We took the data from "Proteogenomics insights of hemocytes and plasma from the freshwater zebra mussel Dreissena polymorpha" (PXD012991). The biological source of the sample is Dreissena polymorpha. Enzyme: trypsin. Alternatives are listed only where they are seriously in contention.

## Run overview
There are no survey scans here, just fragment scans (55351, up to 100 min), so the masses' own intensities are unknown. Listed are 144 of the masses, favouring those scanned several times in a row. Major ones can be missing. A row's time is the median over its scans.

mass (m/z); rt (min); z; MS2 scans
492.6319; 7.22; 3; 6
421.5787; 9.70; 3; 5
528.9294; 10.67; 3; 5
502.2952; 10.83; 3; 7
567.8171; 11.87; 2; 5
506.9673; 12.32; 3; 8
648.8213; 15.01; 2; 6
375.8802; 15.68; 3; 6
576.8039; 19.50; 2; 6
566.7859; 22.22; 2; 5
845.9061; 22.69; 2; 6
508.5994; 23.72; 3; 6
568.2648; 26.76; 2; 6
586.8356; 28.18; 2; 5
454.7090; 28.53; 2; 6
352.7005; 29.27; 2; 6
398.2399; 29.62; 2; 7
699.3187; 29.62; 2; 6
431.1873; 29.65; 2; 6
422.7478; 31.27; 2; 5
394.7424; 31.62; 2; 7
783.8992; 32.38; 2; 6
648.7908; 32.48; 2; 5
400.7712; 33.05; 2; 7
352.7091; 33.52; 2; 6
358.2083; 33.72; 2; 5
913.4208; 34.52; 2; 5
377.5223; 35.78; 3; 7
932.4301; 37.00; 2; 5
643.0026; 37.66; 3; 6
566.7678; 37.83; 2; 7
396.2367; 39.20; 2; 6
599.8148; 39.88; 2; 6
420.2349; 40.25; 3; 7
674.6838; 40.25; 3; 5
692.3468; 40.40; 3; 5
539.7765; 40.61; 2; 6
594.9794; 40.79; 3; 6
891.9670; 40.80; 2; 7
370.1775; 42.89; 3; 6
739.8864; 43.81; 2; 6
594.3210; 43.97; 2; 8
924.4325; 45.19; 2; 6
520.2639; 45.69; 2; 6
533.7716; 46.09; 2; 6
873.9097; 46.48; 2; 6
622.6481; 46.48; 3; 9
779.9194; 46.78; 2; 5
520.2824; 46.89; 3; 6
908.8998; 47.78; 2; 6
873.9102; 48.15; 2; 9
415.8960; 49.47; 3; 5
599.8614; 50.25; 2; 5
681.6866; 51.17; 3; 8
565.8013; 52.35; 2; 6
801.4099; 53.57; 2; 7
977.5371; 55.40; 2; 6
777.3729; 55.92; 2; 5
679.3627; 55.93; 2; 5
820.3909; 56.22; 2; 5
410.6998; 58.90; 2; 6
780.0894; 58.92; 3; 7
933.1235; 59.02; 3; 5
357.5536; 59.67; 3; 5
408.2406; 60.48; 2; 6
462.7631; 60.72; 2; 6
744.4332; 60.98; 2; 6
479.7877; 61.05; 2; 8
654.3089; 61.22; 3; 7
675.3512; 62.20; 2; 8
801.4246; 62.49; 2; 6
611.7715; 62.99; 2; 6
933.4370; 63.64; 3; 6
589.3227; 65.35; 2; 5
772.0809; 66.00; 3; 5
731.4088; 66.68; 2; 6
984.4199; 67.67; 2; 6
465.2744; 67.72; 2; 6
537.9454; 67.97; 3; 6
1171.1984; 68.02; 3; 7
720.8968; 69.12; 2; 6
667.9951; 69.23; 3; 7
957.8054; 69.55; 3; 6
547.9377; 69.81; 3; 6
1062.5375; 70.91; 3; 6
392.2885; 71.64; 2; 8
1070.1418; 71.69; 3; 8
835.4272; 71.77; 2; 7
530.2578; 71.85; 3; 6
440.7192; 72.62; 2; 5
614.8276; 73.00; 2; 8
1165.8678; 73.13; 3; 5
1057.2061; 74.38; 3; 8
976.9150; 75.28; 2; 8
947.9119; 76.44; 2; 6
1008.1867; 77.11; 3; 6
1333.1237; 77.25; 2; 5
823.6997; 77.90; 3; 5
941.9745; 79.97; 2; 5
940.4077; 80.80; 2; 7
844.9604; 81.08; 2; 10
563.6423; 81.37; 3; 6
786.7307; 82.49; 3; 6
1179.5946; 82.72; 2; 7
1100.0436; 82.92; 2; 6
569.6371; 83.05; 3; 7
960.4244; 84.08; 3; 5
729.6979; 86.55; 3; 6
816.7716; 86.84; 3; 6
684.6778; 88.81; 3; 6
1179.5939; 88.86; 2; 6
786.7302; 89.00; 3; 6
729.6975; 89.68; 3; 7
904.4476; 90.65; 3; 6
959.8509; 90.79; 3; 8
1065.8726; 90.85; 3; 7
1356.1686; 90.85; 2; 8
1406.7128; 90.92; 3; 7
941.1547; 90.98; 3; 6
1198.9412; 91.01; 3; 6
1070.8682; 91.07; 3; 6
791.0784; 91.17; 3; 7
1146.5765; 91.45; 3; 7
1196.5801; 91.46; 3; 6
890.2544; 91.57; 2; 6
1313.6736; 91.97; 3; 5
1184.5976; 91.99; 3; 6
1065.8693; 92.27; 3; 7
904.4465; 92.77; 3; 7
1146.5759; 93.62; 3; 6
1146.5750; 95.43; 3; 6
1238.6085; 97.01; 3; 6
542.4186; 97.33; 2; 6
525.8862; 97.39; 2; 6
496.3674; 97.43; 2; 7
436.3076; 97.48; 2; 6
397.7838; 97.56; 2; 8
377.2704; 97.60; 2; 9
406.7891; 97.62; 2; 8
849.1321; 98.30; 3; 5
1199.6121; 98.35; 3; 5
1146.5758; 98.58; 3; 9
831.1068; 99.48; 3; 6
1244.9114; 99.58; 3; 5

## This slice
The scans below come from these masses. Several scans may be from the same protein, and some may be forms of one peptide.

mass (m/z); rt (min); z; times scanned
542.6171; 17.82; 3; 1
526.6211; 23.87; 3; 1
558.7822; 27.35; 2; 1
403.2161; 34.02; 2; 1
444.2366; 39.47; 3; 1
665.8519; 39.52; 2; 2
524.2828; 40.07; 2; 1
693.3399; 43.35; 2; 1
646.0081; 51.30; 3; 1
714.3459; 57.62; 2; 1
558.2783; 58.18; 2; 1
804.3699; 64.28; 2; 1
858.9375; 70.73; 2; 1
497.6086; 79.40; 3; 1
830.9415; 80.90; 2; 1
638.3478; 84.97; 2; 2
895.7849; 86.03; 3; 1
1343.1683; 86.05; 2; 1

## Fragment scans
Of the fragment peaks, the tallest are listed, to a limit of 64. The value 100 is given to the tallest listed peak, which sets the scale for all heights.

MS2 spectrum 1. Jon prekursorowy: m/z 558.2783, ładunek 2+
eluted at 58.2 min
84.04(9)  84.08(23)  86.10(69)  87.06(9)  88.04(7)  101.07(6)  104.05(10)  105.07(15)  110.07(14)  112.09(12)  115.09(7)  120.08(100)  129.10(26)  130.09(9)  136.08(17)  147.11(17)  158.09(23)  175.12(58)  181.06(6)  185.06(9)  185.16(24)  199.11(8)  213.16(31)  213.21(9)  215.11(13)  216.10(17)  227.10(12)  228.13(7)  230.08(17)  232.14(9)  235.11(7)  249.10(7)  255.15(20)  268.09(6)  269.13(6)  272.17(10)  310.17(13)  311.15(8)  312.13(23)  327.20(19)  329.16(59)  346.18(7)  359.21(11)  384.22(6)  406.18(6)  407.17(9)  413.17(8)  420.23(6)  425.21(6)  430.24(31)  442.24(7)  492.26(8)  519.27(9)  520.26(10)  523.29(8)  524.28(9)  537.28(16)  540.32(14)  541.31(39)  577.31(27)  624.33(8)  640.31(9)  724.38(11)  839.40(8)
Fragment matches:
mz,ion
147.11,y1
420.23,y3
640.31,y5
216.10,b2
129.10,y1-H2O
130.09,y1-NH3
84.04,imm Q-NH3
84.08,imm K-NH3
86.10,imm L/I
101.07,imm Q
120.08,imm F
136.08,imm Y
Assignment: SQFLGYC[Carbamidomethyl]LK (confidence 0.90)
Protein: C2H2-type domain-containing protein (DPMN_021619, A0A9D4NN36)

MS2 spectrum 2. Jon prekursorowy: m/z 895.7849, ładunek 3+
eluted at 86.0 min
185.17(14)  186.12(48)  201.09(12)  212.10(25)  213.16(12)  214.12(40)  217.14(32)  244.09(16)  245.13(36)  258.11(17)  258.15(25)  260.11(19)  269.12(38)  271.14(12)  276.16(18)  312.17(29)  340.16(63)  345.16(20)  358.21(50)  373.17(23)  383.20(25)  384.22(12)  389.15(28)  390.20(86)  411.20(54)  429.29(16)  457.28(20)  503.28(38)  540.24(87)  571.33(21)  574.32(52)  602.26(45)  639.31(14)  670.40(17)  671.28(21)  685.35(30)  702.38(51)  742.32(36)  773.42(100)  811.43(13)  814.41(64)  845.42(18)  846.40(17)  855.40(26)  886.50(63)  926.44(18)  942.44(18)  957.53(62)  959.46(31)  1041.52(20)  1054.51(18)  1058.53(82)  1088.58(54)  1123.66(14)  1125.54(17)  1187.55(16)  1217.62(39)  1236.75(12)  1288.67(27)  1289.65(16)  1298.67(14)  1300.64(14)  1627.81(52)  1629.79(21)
Fragment matches:
mz,ion
276.16,y2
390.20,y3
503.28,y4
574.32,y5
702.38,y6
773.42,y7
886.50,y8
957.53,y9
1088.58,y10
1217.62,y11
1288.67,y12
1627.81,y17
814.41,y17 2+
214.12,b2
345.16,b3
602.26,b5
846.40,b7
959.46,b8
1058.53,b9
258.15,y2-H2O
373.17,y3-NH3
685.35,y6-NH3
942.44,b8-NH3
1041.52,b9-NH3
186.12,a2
185.17,internal-LV-CO
201.09,internal-AE
212.10,internal-PGG
213.16,internal-LV
217.14,internal-PF-CO
244.09,internal-NE
245.13,internal-PF
258.11,internal-QE
260.11,internal-MQ
269.12,internal-PGGG
271.14,internal-AQA
340.16,internal-PGGGA
358.21,internal-PFL
384.22,internal-ALAQ
389.15,internal-MQE
411.20,internal-PGGGAA
457.28,internal-PFLV
Assignment: NVMQEPFLVPGGGAAEMALAQALNEK (confidence 0.99)
Protein: T-complex protein 1 subunit gamma (DPMN_107594, A0A9D4K767)

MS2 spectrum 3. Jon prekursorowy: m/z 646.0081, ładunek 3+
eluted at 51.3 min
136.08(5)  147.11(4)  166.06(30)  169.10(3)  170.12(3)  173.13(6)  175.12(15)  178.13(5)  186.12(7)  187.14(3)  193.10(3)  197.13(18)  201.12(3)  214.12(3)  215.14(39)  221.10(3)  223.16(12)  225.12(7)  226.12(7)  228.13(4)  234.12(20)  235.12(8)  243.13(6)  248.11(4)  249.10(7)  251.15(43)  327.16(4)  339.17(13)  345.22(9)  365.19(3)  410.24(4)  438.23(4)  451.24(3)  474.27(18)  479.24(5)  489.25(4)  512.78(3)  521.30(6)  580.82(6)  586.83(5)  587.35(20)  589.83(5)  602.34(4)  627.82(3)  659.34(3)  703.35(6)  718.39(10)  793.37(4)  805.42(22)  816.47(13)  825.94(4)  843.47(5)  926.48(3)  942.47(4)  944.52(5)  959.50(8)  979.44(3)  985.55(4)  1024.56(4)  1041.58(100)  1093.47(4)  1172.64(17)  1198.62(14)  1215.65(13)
Fragment matches:
mz,ion
175.12,y1
345.22,y3
474.27,y4
587.35,y5
718.39,y6
805.42,y7
1215.65,y11
243.13,b2
959.50,y8-NH3
1198.62,y11-NH3
225.12,b2-H2O
339.17,b3-H2O
438.23,b4-H2O
703.35,b6-H2O
942.47,b9-H2O
215.14,a2
365.19,internal-VQH
479.24,internal-NVQH
Assignment: EINVQHPAAK[Carbamyl]SMIEVAR (confidence 0.90)
Protein: T-complex protein 1 subunit gamma (DPMN_107594, A0A9D4K767)

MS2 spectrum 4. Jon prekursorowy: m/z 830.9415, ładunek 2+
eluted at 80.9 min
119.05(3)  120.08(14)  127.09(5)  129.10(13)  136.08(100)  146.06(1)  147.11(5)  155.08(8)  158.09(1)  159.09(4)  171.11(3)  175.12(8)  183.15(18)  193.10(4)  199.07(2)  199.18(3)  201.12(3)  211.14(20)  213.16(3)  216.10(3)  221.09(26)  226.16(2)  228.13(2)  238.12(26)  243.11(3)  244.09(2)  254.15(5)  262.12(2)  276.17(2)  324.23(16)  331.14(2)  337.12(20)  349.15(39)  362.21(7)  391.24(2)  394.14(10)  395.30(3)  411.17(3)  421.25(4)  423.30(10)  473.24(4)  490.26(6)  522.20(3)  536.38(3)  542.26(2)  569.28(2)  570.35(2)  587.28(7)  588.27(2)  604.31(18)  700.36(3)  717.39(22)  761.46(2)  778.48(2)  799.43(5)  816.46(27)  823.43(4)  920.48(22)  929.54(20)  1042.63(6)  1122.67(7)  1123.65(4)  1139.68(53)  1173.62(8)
Fragment matches:
mz,ion
147.11,y1
362.21,y3
490.26,y4
604.31,y5
717.39,y6
816.46,y7
929.54,y8
1042.63,y9
1139.68,y10
570.35,y10 2+
337.12,b2
394.14,b3
522.20,b4
129.10,y1-H2O
473.24,y4-NH3
587.28,y5-NH3
700.36,y6-NH3
799.43,y7-NH3
146.06,a1
183.15,internal-PI-CO
193.10,internal-YG-CO
211.14,internal-PI
213.16,internal-IV
216.10,internal-NT
221.09,internal-YG
228.13,internal-LN
243.11,internal-NQ
324.23,internal-PII
349.15,internal-YGQ
423.30,internal-PIIV
536.38,internal-PIIVL
136.08,imm Y
Assignment: [Acetyl]-MYGQPIIVLNQNTK (confidence 0.99)
Protein: T-complex protein 1 subunit gamma (DPMN_107594, A0A9D4K767)

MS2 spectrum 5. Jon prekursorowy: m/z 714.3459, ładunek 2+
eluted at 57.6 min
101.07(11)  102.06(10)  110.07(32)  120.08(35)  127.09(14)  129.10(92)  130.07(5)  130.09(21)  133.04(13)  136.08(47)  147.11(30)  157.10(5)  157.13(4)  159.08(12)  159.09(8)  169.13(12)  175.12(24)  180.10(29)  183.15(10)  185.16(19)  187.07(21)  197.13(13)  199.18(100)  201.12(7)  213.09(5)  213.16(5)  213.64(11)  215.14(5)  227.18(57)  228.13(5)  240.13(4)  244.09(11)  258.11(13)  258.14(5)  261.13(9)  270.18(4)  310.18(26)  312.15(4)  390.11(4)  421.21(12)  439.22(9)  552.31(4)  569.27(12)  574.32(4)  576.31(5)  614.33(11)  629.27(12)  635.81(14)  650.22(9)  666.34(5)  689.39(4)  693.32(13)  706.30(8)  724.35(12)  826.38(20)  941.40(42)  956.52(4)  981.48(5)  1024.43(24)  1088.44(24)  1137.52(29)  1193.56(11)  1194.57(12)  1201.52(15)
Fragment matches:
mz,ion
147.11,y1
310.18,y2
439.22,y3
552.31,y4
666.34,y5
826.38,y6
941.40,y7
1088.44,y8
1201.52,y9
227.18,b2
129.10,y1-H2O
130.09,y1-NH3
421.21,y3-H2O
1137.52,y9-CH4SO
199.18,a2
390.11,internal-DC[Carbamidomethyl]N
102.06,imm E
133.04,imm C(cam)
136.08,imm Y
Assignment: ILLM[Oxidation]DC[Carbamidomethyl]NLEYK (confidence 0.99)
Protein: T-complex protein 1 subunit gamma (DPMN_107594, A0A9D4K767)

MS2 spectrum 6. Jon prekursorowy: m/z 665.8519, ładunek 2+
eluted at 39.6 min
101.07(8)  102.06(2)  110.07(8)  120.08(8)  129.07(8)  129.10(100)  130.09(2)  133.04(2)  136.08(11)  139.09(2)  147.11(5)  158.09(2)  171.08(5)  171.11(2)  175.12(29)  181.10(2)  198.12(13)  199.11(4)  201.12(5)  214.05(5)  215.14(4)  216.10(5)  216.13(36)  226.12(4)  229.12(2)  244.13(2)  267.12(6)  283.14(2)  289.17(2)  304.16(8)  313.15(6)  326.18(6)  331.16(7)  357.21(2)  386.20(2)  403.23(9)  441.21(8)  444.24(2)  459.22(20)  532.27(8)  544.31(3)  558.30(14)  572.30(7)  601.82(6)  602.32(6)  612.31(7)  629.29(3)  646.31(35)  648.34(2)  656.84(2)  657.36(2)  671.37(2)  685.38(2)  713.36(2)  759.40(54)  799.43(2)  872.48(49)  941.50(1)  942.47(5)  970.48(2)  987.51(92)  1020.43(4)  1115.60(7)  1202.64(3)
Fragment matches:
mz,ion
175.12,y1
304.16,y2
403.23,y3
532.27,y4
646.31,y5
759.40,y6
872.48,y7
987.51,y8
1115.60,y9
558.30,y9 2+
1202.64,y10
601.82,y10 2+
129.07,b2
216.10,b3
459.22,b5
572.30,b6
685.38,b7
799.43,b8
158.09,y1-NH3
386.20,y3-NH3
629.29,y5-NH3
970.48,y8-NH3
326.18,b4-H2O
441.21,b5-H2O
101.07,a2
544.31,a6
656.84,parent-H2O 2+
198.12,internal-SK-H2O
201.12,internal-DI-CO
216.13,internal-SK
229.12,internal-DI
244.13,internal-KD
313.15,internal-SKD-H2O
331.16,internal-SKD
357.21,internal-KDI
444.24,internal-SKDI
102.06,imm E
602.32,y10 2+ M+1
Assignment: GASKDILNEVER (confidence 0.99)
Protein: T-complex protein 1 subunit gamma (DPMN_107594, A0A9D4K767)

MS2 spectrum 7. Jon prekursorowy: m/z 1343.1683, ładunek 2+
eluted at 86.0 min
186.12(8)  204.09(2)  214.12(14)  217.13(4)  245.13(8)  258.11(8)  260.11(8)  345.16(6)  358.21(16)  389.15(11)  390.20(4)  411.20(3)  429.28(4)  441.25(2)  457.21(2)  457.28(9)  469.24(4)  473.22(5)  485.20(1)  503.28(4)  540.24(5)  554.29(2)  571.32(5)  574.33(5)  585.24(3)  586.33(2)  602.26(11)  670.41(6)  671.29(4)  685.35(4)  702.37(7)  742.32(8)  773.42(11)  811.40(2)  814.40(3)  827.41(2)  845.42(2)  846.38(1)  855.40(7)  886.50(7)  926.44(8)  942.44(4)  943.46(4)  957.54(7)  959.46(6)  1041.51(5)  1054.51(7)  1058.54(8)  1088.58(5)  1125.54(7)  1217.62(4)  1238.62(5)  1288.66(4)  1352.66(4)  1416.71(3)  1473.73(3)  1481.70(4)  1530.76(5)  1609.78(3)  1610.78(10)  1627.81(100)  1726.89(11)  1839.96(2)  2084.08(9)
Same neutral mass as scan 2, in a different charge state and at about the same time. The peaks in common include scan 2's y7, y8, y9, y10, y11, y12, y17 and y17 2+.
Fragment matches:
mz,ion
390.20,y3
503.28,y4
702.37,y6
773.42,y7
886.50,y8
957.54,y9
1088.58,y10
1217.62,y11
1288.66,y12
1416.71,y14
1473.73,y15
1530.76,y16
1627.81,y17
814.40,y17 2+
1726.89,y18
1839.96,y19
2084.08,y21
214.12,b2
345.16,b3
473.22,b4
602.26,b5
846.38,b7
959.46,b8
1058.54,b9
685.35,y6-NH3
1609.78,y17-H2O
1610.78,y17-NH3
585.24,b5-NH3
942.44,b8-NH3
1041.51,b9-NH3
186.12,a2
217.13,internal-PF-CO
245.13,internal-PF
258.11,internal-QE
260.11,internal-MQ
358.21,internal-PFL
389.15,internal-MQE
411.20,internal-PGGGAA
457.28,internal-PFLV
Assignment: NVMQEPFLVPGGGAAEMALAQALNEK (confidence 0.99)
Protein: T-complex protein 1 subunit gamma (DPMN_107594, A0A9D4K767)

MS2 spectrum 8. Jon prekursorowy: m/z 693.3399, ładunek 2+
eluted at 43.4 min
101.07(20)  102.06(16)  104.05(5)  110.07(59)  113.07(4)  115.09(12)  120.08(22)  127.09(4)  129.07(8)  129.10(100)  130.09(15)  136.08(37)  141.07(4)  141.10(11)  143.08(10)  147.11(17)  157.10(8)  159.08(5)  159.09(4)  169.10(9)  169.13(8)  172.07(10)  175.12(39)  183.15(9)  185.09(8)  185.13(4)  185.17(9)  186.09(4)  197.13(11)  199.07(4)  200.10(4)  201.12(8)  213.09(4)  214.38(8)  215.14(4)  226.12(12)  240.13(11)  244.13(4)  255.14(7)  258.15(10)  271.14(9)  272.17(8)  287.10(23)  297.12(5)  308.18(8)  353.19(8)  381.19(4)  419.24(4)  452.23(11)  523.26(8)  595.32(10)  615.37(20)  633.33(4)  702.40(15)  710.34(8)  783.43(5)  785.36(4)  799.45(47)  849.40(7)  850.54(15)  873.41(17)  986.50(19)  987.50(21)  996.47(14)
Fragment matches:
mz,ion
175.12,y1
595.32,y4
710.34,y5
873.41,y6
986.50,y7
172.07,b2
287.10,b3
102.06,imm E
136.08,imm Y
987.50,y7 M+1
Assignment: GNDILYDYEKR (confidence 0.99)
Protein: Serine hydroxymethyltransferase (DPMN_127942, A0A9D4JZN4)

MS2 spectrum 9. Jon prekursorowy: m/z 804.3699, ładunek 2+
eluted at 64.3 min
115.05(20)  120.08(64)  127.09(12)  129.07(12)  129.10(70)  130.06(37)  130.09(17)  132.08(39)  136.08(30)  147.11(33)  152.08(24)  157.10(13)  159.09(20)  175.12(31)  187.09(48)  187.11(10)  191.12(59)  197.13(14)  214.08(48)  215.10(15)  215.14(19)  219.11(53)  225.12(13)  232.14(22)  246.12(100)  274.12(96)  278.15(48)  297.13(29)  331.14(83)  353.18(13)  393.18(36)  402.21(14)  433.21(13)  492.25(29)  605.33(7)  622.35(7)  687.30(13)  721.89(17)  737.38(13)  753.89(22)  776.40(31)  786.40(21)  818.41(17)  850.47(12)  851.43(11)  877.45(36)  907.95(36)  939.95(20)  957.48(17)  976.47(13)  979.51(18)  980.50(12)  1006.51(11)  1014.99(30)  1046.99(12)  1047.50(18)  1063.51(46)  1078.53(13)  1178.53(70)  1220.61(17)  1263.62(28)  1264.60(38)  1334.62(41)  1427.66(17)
Fragment matches:
mz,ion
147.11,y1
278.15,y2
393.18,y3
492.25,y4
605.33,y5
776.40,y7
877.45,y8
1063.51,y10
1178.53,y11
1334.62,y13
274.12,b2
331.14,b3
129.10,y1-H2O
130.09,y1-NH3
246.12,a2
159.09,imm W
Assignment: SWGVDGETGNIVDMK (confidence 0.99)
Protein: T-complex protein 1 subunit gamma (DPMN_107594, A0A9D4K767)

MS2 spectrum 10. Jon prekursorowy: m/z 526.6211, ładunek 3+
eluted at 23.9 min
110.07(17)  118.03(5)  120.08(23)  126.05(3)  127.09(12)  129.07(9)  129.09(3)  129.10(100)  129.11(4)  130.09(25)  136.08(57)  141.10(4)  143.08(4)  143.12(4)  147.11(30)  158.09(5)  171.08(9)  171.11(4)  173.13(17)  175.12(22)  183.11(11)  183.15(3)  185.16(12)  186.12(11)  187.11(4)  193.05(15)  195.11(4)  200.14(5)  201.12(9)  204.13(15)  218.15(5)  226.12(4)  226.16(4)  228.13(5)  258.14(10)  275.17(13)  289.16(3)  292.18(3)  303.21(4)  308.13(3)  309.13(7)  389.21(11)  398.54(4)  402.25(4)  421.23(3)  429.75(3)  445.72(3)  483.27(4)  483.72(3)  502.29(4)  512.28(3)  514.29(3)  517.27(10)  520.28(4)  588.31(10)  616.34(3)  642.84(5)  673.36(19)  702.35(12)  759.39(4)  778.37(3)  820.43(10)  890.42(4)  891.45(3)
Fragment matches:
mz,ion
147.11,y1
204.13,y2
275.17,y3
389.21,y4
195.11,y4 2+
502.29,y5
616.34,y6
673.36,y7
820.43,y8
483.27,y14 3+
129.10,y1-H2O
130.09,y1-NH3
186.12,y2-H2O
187.11,y2-NH3
258.14,y3-NH3
512.28,b5-H2O
642.84,b12-H2O 2+
520.28,parent-H2O 3+
120.08,imm F
Assignment: ESGKKVQFGNINAGK picked at isotope +1 (confidence 0.99)
Protein: T-complex protein 1 subunit gamma (DPMN_107594, A0A9D4K767)

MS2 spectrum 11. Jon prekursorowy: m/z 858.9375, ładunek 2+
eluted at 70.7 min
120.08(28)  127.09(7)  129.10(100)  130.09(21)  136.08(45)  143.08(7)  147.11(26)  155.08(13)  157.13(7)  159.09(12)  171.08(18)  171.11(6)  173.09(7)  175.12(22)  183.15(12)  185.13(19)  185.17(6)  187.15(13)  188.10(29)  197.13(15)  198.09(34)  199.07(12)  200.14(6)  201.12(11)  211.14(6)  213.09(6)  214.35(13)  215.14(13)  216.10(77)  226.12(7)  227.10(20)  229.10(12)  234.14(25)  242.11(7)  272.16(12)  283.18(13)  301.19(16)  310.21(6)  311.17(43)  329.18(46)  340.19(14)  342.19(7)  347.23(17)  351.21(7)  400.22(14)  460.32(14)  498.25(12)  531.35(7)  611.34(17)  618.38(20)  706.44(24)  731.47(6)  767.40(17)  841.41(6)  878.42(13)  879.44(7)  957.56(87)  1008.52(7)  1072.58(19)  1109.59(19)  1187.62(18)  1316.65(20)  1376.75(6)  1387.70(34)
Fragment matches:
mz,ion
147.11,y1
234.14,y2
347.23,y3
460.32,y4
531.35,y5
618.38,y6
731.47,y7
957.56,y9
1072.58,y10
1187.62,y11
1316.65,y12
1387.70,y13
216.10,b2
329.18,b3
400.22,b4
129.10,y1-H2O
130.09,y1-NH3
198.09,b2-H2O
199.07,b2-NH3
311.17,b3-H2O
188.10,a2
301.19,a3
157.13,internal-LA-CO
185.13,internal-LA
187.15,internal-TL-CO
197.13,internal-TL-H2O
201.12,internal-LS
213.09,internal-DP
215.14,internal-TL
227.10,internal-PE
272.16,internal-LSA
340.19,internal-PEL
498.25,internal-PELSA
611.34,internal-PELSAI
Assignment: NTLAEDDPELSAIISK picked at isotope +1 (confidence 0.99)
Protein: Serine hydroxymethyltransferase (DPMN_127942, A0A9D4JZN4)

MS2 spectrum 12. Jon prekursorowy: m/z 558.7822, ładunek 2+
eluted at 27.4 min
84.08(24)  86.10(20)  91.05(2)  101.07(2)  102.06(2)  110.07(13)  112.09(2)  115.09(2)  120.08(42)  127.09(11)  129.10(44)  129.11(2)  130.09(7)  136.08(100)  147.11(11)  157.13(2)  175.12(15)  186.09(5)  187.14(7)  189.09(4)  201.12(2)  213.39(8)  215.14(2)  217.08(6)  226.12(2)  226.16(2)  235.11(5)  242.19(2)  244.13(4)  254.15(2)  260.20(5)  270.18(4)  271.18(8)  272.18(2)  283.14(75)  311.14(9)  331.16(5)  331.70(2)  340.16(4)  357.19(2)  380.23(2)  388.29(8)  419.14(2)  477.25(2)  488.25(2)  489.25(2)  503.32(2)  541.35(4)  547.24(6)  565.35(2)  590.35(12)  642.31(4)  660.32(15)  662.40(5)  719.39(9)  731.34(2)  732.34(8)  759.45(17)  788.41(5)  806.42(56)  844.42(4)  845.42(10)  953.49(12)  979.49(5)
Fragment matches:
mz,ion
147.11,y1
260.20,y2
388.29,y3
503.32,y4
590.35,y5
719.39,y6
806.42,y7
953.49,y8
477.25,y8 2+
311.14,b2
129.10,y1-H2O
130.09,y1-NH3
242.19,y2-H2O
788.41,y7-H2O
283.14,a2
189.09,internal-SE-CO
217.08,internal-SE
235.11,internal-FS
244.13,internal-DK
331.16,internal-SDK
419.14,internal-SESD
84.08,imm K-NH3
86.10,imm L/I
102.06,imm E
120.08,imm F
136.08,imm Y
Assignment: YFSESDKLK (confidence 0.99)
Protein: IMP dehydrogenase/GMP reductase domain-containing protein (DPMN_121150, A0A9D4GLV9)

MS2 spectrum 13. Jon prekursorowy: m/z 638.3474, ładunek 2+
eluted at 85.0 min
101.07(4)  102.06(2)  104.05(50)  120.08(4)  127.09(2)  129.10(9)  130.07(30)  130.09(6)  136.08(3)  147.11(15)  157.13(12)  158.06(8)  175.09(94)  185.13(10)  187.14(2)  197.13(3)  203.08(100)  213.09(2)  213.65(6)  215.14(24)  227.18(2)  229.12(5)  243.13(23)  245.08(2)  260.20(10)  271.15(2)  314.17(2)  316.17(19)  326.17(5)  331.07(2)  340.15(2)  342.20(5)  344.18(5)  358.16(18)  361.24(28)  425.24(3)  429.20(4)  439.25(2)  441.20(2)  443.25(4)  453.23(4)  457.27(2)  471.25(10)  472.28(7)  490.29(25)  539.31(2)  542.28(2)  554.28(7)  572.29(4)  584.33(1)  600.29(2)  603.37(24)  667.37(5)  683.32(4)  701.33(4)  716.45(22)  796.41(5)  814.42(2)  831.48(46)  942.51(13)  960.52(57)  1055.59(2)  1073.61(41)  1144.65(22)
Fragment matches:
mz,ion
147.11,y1
260.20,y2
361.24,y3
490.29,y4
603.37,y5
716.45,y6
831.48,y7
960.52,y8
1073.61,y9
1144.65,y10
203.08,b2
316.17,b3
129.10,y1-H2O
130.09,y1-NH3
472.28,y4-H2O
942.51,y8-H2O
1055.59,y9-H2O
175.09,a2
157.13,internal-AL-CO
185.13,internal-AL
187.14,internal-TL-CO
197.13,internal-TL-H2O
215.14,internal-TL
227.18,internal-LL
229.12,internal-DL
243.13,internal-LE
245.08,internal-ED
314.17,internal-ALE
326.17,internal-LET-H2O
340.15,internal-LED-H2O
342.20,internal-DLL
344.18,internal-LET
358.16,internal-LED
429.20,internal-ALED
457.27,internal-LLET
471.25,internal-LEDL
102.06,imm E
104.05,imm M
Assignment: MALEDLLETLK (confidence 0.99)
Protein: T-complex protein 1 subunit gamma (DPMN_107594, A0A9D4K767)

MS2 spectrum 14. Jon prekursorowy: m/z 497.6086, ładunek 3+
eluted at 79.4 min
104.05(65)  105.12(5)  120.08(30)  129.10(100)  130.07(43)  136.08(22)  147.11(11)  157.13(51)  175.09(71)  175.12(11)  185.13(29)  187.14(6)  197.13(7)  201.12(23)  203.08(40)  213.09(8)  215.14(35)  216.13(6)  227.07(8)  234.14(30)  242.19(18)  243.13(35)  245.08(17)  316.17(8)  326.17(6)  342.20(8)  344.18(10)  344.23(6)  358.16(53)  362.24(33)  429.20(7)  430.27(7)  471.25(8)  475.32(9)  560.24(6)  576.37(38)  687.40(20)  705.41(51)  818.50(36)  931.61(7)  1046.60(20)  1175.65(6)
Relative to scan 13, the neutral mass is about 215.12 Da heavier. Recurring here: scan 13's b2, b3 and y1. Shifted by that mass: that scan's y2 to 475.32 (y4 here), y3 to 576.37 (y5 here), y4 to 705.41 (y6 here), y5 to 818.50 (y7 here), y7 to 1046.60 (y9 here).
Fragment matches:
mz,ion
147.11,y1
234.14,y2
362.24,y3
475.32,y4
576.37,y5
705.41,y6
818.50,y7
1046.60,y9
1175.65,y10
203.08,b2
316.17,b3
560.24,b5
129.10,y1-H2O
216.13,y2-H2O
344.23,y3-H2O
687.40,y6-H2O
175.09,a2
157.13,internal-AL-CO
185.13,internal-AL
187.14,internal-TL-CO
197.13,internal-TL-H2O
215.14,internal-TL
227.07,internal-ED-H2O
242.19,internal-LK
243.13,internal-LE
245.08,internal-ED
326.17,internal-LET-H2O
342.20,internal-DLL
344.18,internal-LET
358.16,internal-LED
429.20,internal-ALED
430.27,internal-TLKS
104.05,imm M
Assignment: MALEDLLETLKSK (confidence 0.99)
Protein: T-complex protein 1 subunit gamma (DPMN_107594, A0A9D4K767)

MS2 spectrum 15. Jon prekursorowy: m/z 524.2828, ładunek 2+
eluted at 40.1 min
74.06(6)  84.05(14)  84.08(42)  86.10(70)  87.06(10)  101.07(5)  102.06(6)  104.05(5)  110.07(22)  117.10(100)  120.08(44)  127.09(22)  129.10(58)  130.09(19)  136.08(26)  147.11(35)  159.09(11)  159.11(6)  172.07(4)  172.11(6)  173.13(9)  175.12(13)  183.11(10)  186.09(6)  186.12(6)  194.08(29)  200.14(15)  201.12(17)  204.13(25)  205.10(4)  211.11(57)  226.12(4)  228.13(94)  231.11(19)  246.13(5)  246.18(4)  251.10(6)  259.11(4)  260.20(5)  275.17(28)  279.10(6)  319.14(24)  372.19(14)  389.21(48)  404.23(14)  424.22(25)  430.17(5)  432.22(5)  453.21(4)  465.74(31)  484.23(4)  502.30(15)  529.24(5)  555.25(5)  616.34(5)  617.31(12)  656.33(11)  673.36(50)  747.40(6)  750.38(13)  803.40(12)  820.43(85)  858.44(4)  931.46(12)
Fragment matches:
mz,ion
147.11,y1
204.13,y2
275.17,y3
389.21,y4
502.30,y5
616.34,y6
673.36,y7
820.43,y8
228.13,b2
432.22,b4
129.10,y1-H2O
130.09,y1-NH3
186.12,y2-H2O
372.19,y4-NH3
656.33,y7-NH3
803.40,y8-NH3
931.46,y9-NH3
211.11,b2-NH3
529.24,b5-NH3
200.14,a2
404.23,a4
172.07,internal-GN
186.09,internal-NA
205.10,internal-FG
319.14,internal-FGN
84.05,imm Q-NH3
84.08,imm K-NH3
86.10,imm L/I
87.06,imm N
101.07,imm Q
120.08,imm F
Assignment: VQFGNINAGK (confidence 0.99)
Protein: T-complex protein 1 subunit gamma (DPMN_107594, A0A9D4K767)

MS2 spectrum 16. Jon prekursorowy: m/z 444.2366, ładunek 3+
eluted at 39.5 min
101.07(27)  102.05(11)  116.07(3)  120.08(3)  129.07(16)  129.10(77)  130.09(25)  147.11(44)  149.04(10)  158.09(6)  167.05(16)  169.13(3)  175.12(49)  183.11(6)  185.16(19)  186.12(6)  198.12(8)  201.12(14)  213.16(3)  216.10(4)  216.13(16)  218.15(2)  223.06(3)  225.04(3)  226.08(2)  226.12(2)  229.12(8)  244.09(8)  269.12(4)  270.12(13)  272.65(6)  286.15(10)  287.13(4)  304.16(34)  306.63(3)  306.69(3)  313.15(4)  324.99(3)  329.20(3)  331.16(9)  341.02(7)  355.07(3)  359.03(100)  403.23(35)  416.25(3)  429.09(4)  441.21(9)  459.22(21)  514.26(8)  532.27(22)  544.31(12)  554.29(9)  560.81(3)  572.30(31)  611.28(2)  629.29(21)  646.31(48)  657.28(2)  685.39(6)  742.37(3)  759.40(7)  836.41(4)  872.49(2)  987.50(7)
Same neutral mass as scan 6, in a different charge state and at about the same time. Recurring here: that scan's y1, y2, y3, y4, y5, y6, y7 and y8.
Fragment matches:
mz,ion
175.12,y1
304.16,y2
403.23,y3
532.27,y4
646.31,y5
759.40,y6
872.49,y7
987.50,y8
129.07,b2
216.10,b3
459.22,b5
572.30,b6
685.39,b7
158.09,y1-NH3
286.15,y2-H2O
287.13,y2-NH3
514.26,y4-H2O
629.29,y5-NH3
742.37,y6-NH3
441.21,b5-H2O
554.29,b6-H2O
101.07,a2
544.31,a6
198.12,internal-SK-H2O
201.12,internal-DI-CO
216.13,internal-SK
226.08,internal-NE-H2O
229.12,internal-DI
244.09,internal-NE
313.15,internal-SKD-H2O
331.16,internal-SKD
102.05,imm E
Assignment: GASKDILNEVER (confidence 0.99)
Protein: T-complex protein 1 subunit gamma (DPMN_107594, A0A9D4K767)

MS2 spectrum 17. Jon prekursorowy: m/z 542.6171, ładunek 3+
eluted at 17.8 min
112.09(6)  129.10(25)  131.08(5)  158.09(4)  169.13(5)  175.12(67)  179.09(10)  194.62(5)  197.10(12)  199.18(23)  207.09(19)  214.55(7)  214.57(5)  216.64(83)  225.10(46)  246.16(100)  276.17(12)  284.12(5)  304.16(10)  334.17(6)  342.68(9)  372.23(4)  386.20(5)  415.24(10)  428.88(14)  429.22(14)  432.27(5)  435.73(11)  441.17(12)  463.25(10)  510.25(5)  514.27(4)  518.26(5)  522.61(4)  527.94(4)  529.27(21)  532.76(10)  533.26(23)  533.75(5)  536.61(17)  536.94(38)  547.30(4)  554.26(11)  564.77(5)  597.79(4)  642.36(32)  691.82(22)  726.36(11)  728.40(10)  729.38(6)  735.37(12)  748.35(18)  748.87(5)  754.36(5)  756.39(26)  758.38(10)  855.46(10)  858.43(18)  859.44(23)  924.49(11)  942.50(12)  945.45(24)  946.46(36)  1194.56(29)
Fragment matches:
mz,ion
175.12,y1
432.27,y3
216.64,y3 2+
547.30,y4
342.68,y5 2+
386.20,y6 2+
435.73,y7 2+
564.77,y9 2+
428.88,y10 3+
756.39,b6
855.46,b7
942.50,b8
1194.56,b10
597.79,b10 2+
726.36,b12 2+
158.09,y1-NH3
415.24,y3-NH3
334.17,y5-NH3 2+
754.36,y6-NH3
691.82,y11-NH3 2+
924.49,b8-H2O
199.18,a2
728.40,a6
536.61,parent-H2O 3+
536.94,parent-NH3 3+
197.10,internal-SH-CO
207.09,internal-SH-H2O
225.10,internal-SH
441.17,internal-SHDT
514.27,internal-IDRE
112.09,imm R-NH3
429.22,y10 3+ M+1
Assignment: LIDREEVSHDTRR (confidence 0.99)
Protein: FAD-binding FR-type domain-containing protein (DPMN_001140, A0A9D4RST1)

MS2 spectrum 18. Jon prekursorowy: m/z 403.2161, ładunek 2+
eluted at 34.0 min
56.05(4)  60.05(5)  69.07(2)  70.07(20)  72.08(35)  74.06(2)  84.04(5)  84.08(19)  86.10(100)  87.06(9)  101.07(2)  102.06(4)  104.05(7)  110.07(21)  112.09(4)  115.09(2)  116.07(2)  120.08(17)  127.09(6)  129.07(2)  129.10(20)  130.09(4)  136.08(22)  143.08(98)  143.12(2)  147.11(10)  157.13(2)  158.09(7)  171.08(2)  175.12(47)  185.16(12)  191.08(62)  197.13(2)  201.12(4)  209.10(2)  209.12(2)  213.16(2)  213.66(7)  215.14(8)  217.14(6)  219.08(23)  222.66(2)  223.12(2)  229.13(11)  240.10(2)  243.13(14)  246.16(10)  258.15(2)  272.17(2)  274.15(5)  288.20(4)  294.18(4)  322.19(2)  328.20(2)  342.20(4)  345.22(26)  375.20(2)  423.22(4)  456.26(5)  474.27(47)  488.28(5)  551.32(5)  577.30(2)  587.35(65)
Compared with scan 3, the neutral mass is about 1130.58 Da lighter. Recurring here: that scan's y1, y3, y4 and y5.
Fragment matches:
mz,ion
175.12,y1
246.16,y2
345.22,y3
474.27,y4
587.35,y5
294.18,y5 2+
219.08,b2
158.09,y1-NH3
229.13,y2-NH3
328.20,y3-NH3
456.26,y4-H2O
60.05,a1
191.08,a2
215.14,internal-IE-CO
243.13,internal-IE
342.20,internal-IEV
72.08,imm V
84.04,imm E-H2O
86.10,imm L/I
102.06,imm E
104.05,imm M
112.09,imm R-NH3
Assignment: SMIEVAR (confidence 0.95)
Protein: T-complex protein 1 subunit gamma (DPMN_107594, A0A9D4K767)

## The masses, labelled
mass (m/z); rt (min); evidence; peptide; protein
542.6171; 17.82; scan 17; LIDREEVSHDTRR; FAD-binding FR-type domain-containing protein (A0A9D4RST1)
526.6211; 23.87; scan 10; ESGKKVQFGNINAGK picked at isotope +1; T-complex protein 1 subunit gamma (A0A9D4K767)
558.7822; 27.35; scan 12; YFSESDKLK; IMP dehydrogenase/GMP reductase domain-containing protein (A0A9D4GLV9)
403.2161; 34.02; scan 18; SMIEVAR; T-complex protein 1 subunit gamma (A0A9D4K767)
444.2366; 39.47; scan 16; GASKDILNEVER; T-complex protein 1 subunit gamma (A0A9D4K767)
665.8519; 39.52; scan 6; GASKDILNEVER; T-complex protein 1 subunit gamma (A0A9D4K767)
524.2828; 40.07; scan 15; VQFGNINAGK; T-complex protein 1 subunit gamma (A0A9D4K767)
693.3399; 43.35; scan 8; GNDILYDYEKR; Serine hydroxymethyltransferase (A0A9D4JZN4)
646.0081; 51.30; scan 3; EINVQHPAAK[Carbamyl]SMIEVAR; T-complex protein 1 subunit gamma (A0A9D4K767)
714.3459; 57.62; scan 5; ILLM[Oxidation]DC[Carbamidomethyl]NLEYK; T-complex protein 1 subunit gamma (A0A9D4K767)
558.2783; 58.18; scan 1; SQFLGYC[Carbamidomethyl]LK; C2H2-type domain-containing protein (A0A9D4NN36)
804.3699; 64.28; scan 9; SWGVDGETGNIVDMK; T-complex protein 1 subunit gamma (A0A9D4K767)
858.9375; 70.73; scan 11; NTLAEDDPELSAIISK picked at isotope +1; Serine hydroxymethyltransferase (A0A9D4JZN4)
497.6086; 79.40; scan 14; MALEDLLETLKSK; T-complex protein 1 subunit gamma (A0A9D4K767)
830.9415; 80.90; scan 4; [Acetyl]-MYGQPIIVLNQNTK; T-complex protein 1 subunit gamma (A0A9D4K767)
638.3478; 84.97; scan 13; MALEDLLETLK; T-complex protein 1 subunit gamma (A0A9D4K767)
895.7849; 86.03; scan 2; NVMQEPFLVPGGGAAEMALAQALNEK; T-complex protein 1 subunit gamma (A0A9D4K767)
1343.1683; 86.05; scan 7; NVMQEPFLVPGGGAAEMALAQALNEK; T-complex protein 1 subunit gamma (A0A9D4K767)

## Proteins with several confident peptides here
- Scans 2, 3, 4, 5, 6, 7, 9, 10, 13, 14, 15, 16 and 18: 11 peptides of T-complex protein 1 subunit gamma (DPMN_107594, A0A9D4K767). These scans cover residues 1-14, 16-30, 68-84, 127-139, 238-248, 378-389, 400-425 and 477-491 of its 554 residues.
- Scans 8 and 11: 2 peptides of Serine hydroxymethyltransferase (DPMN_127942, A0A9D4JZN4). These scans cover residues 26-41 and 282-292 of its 482 residues.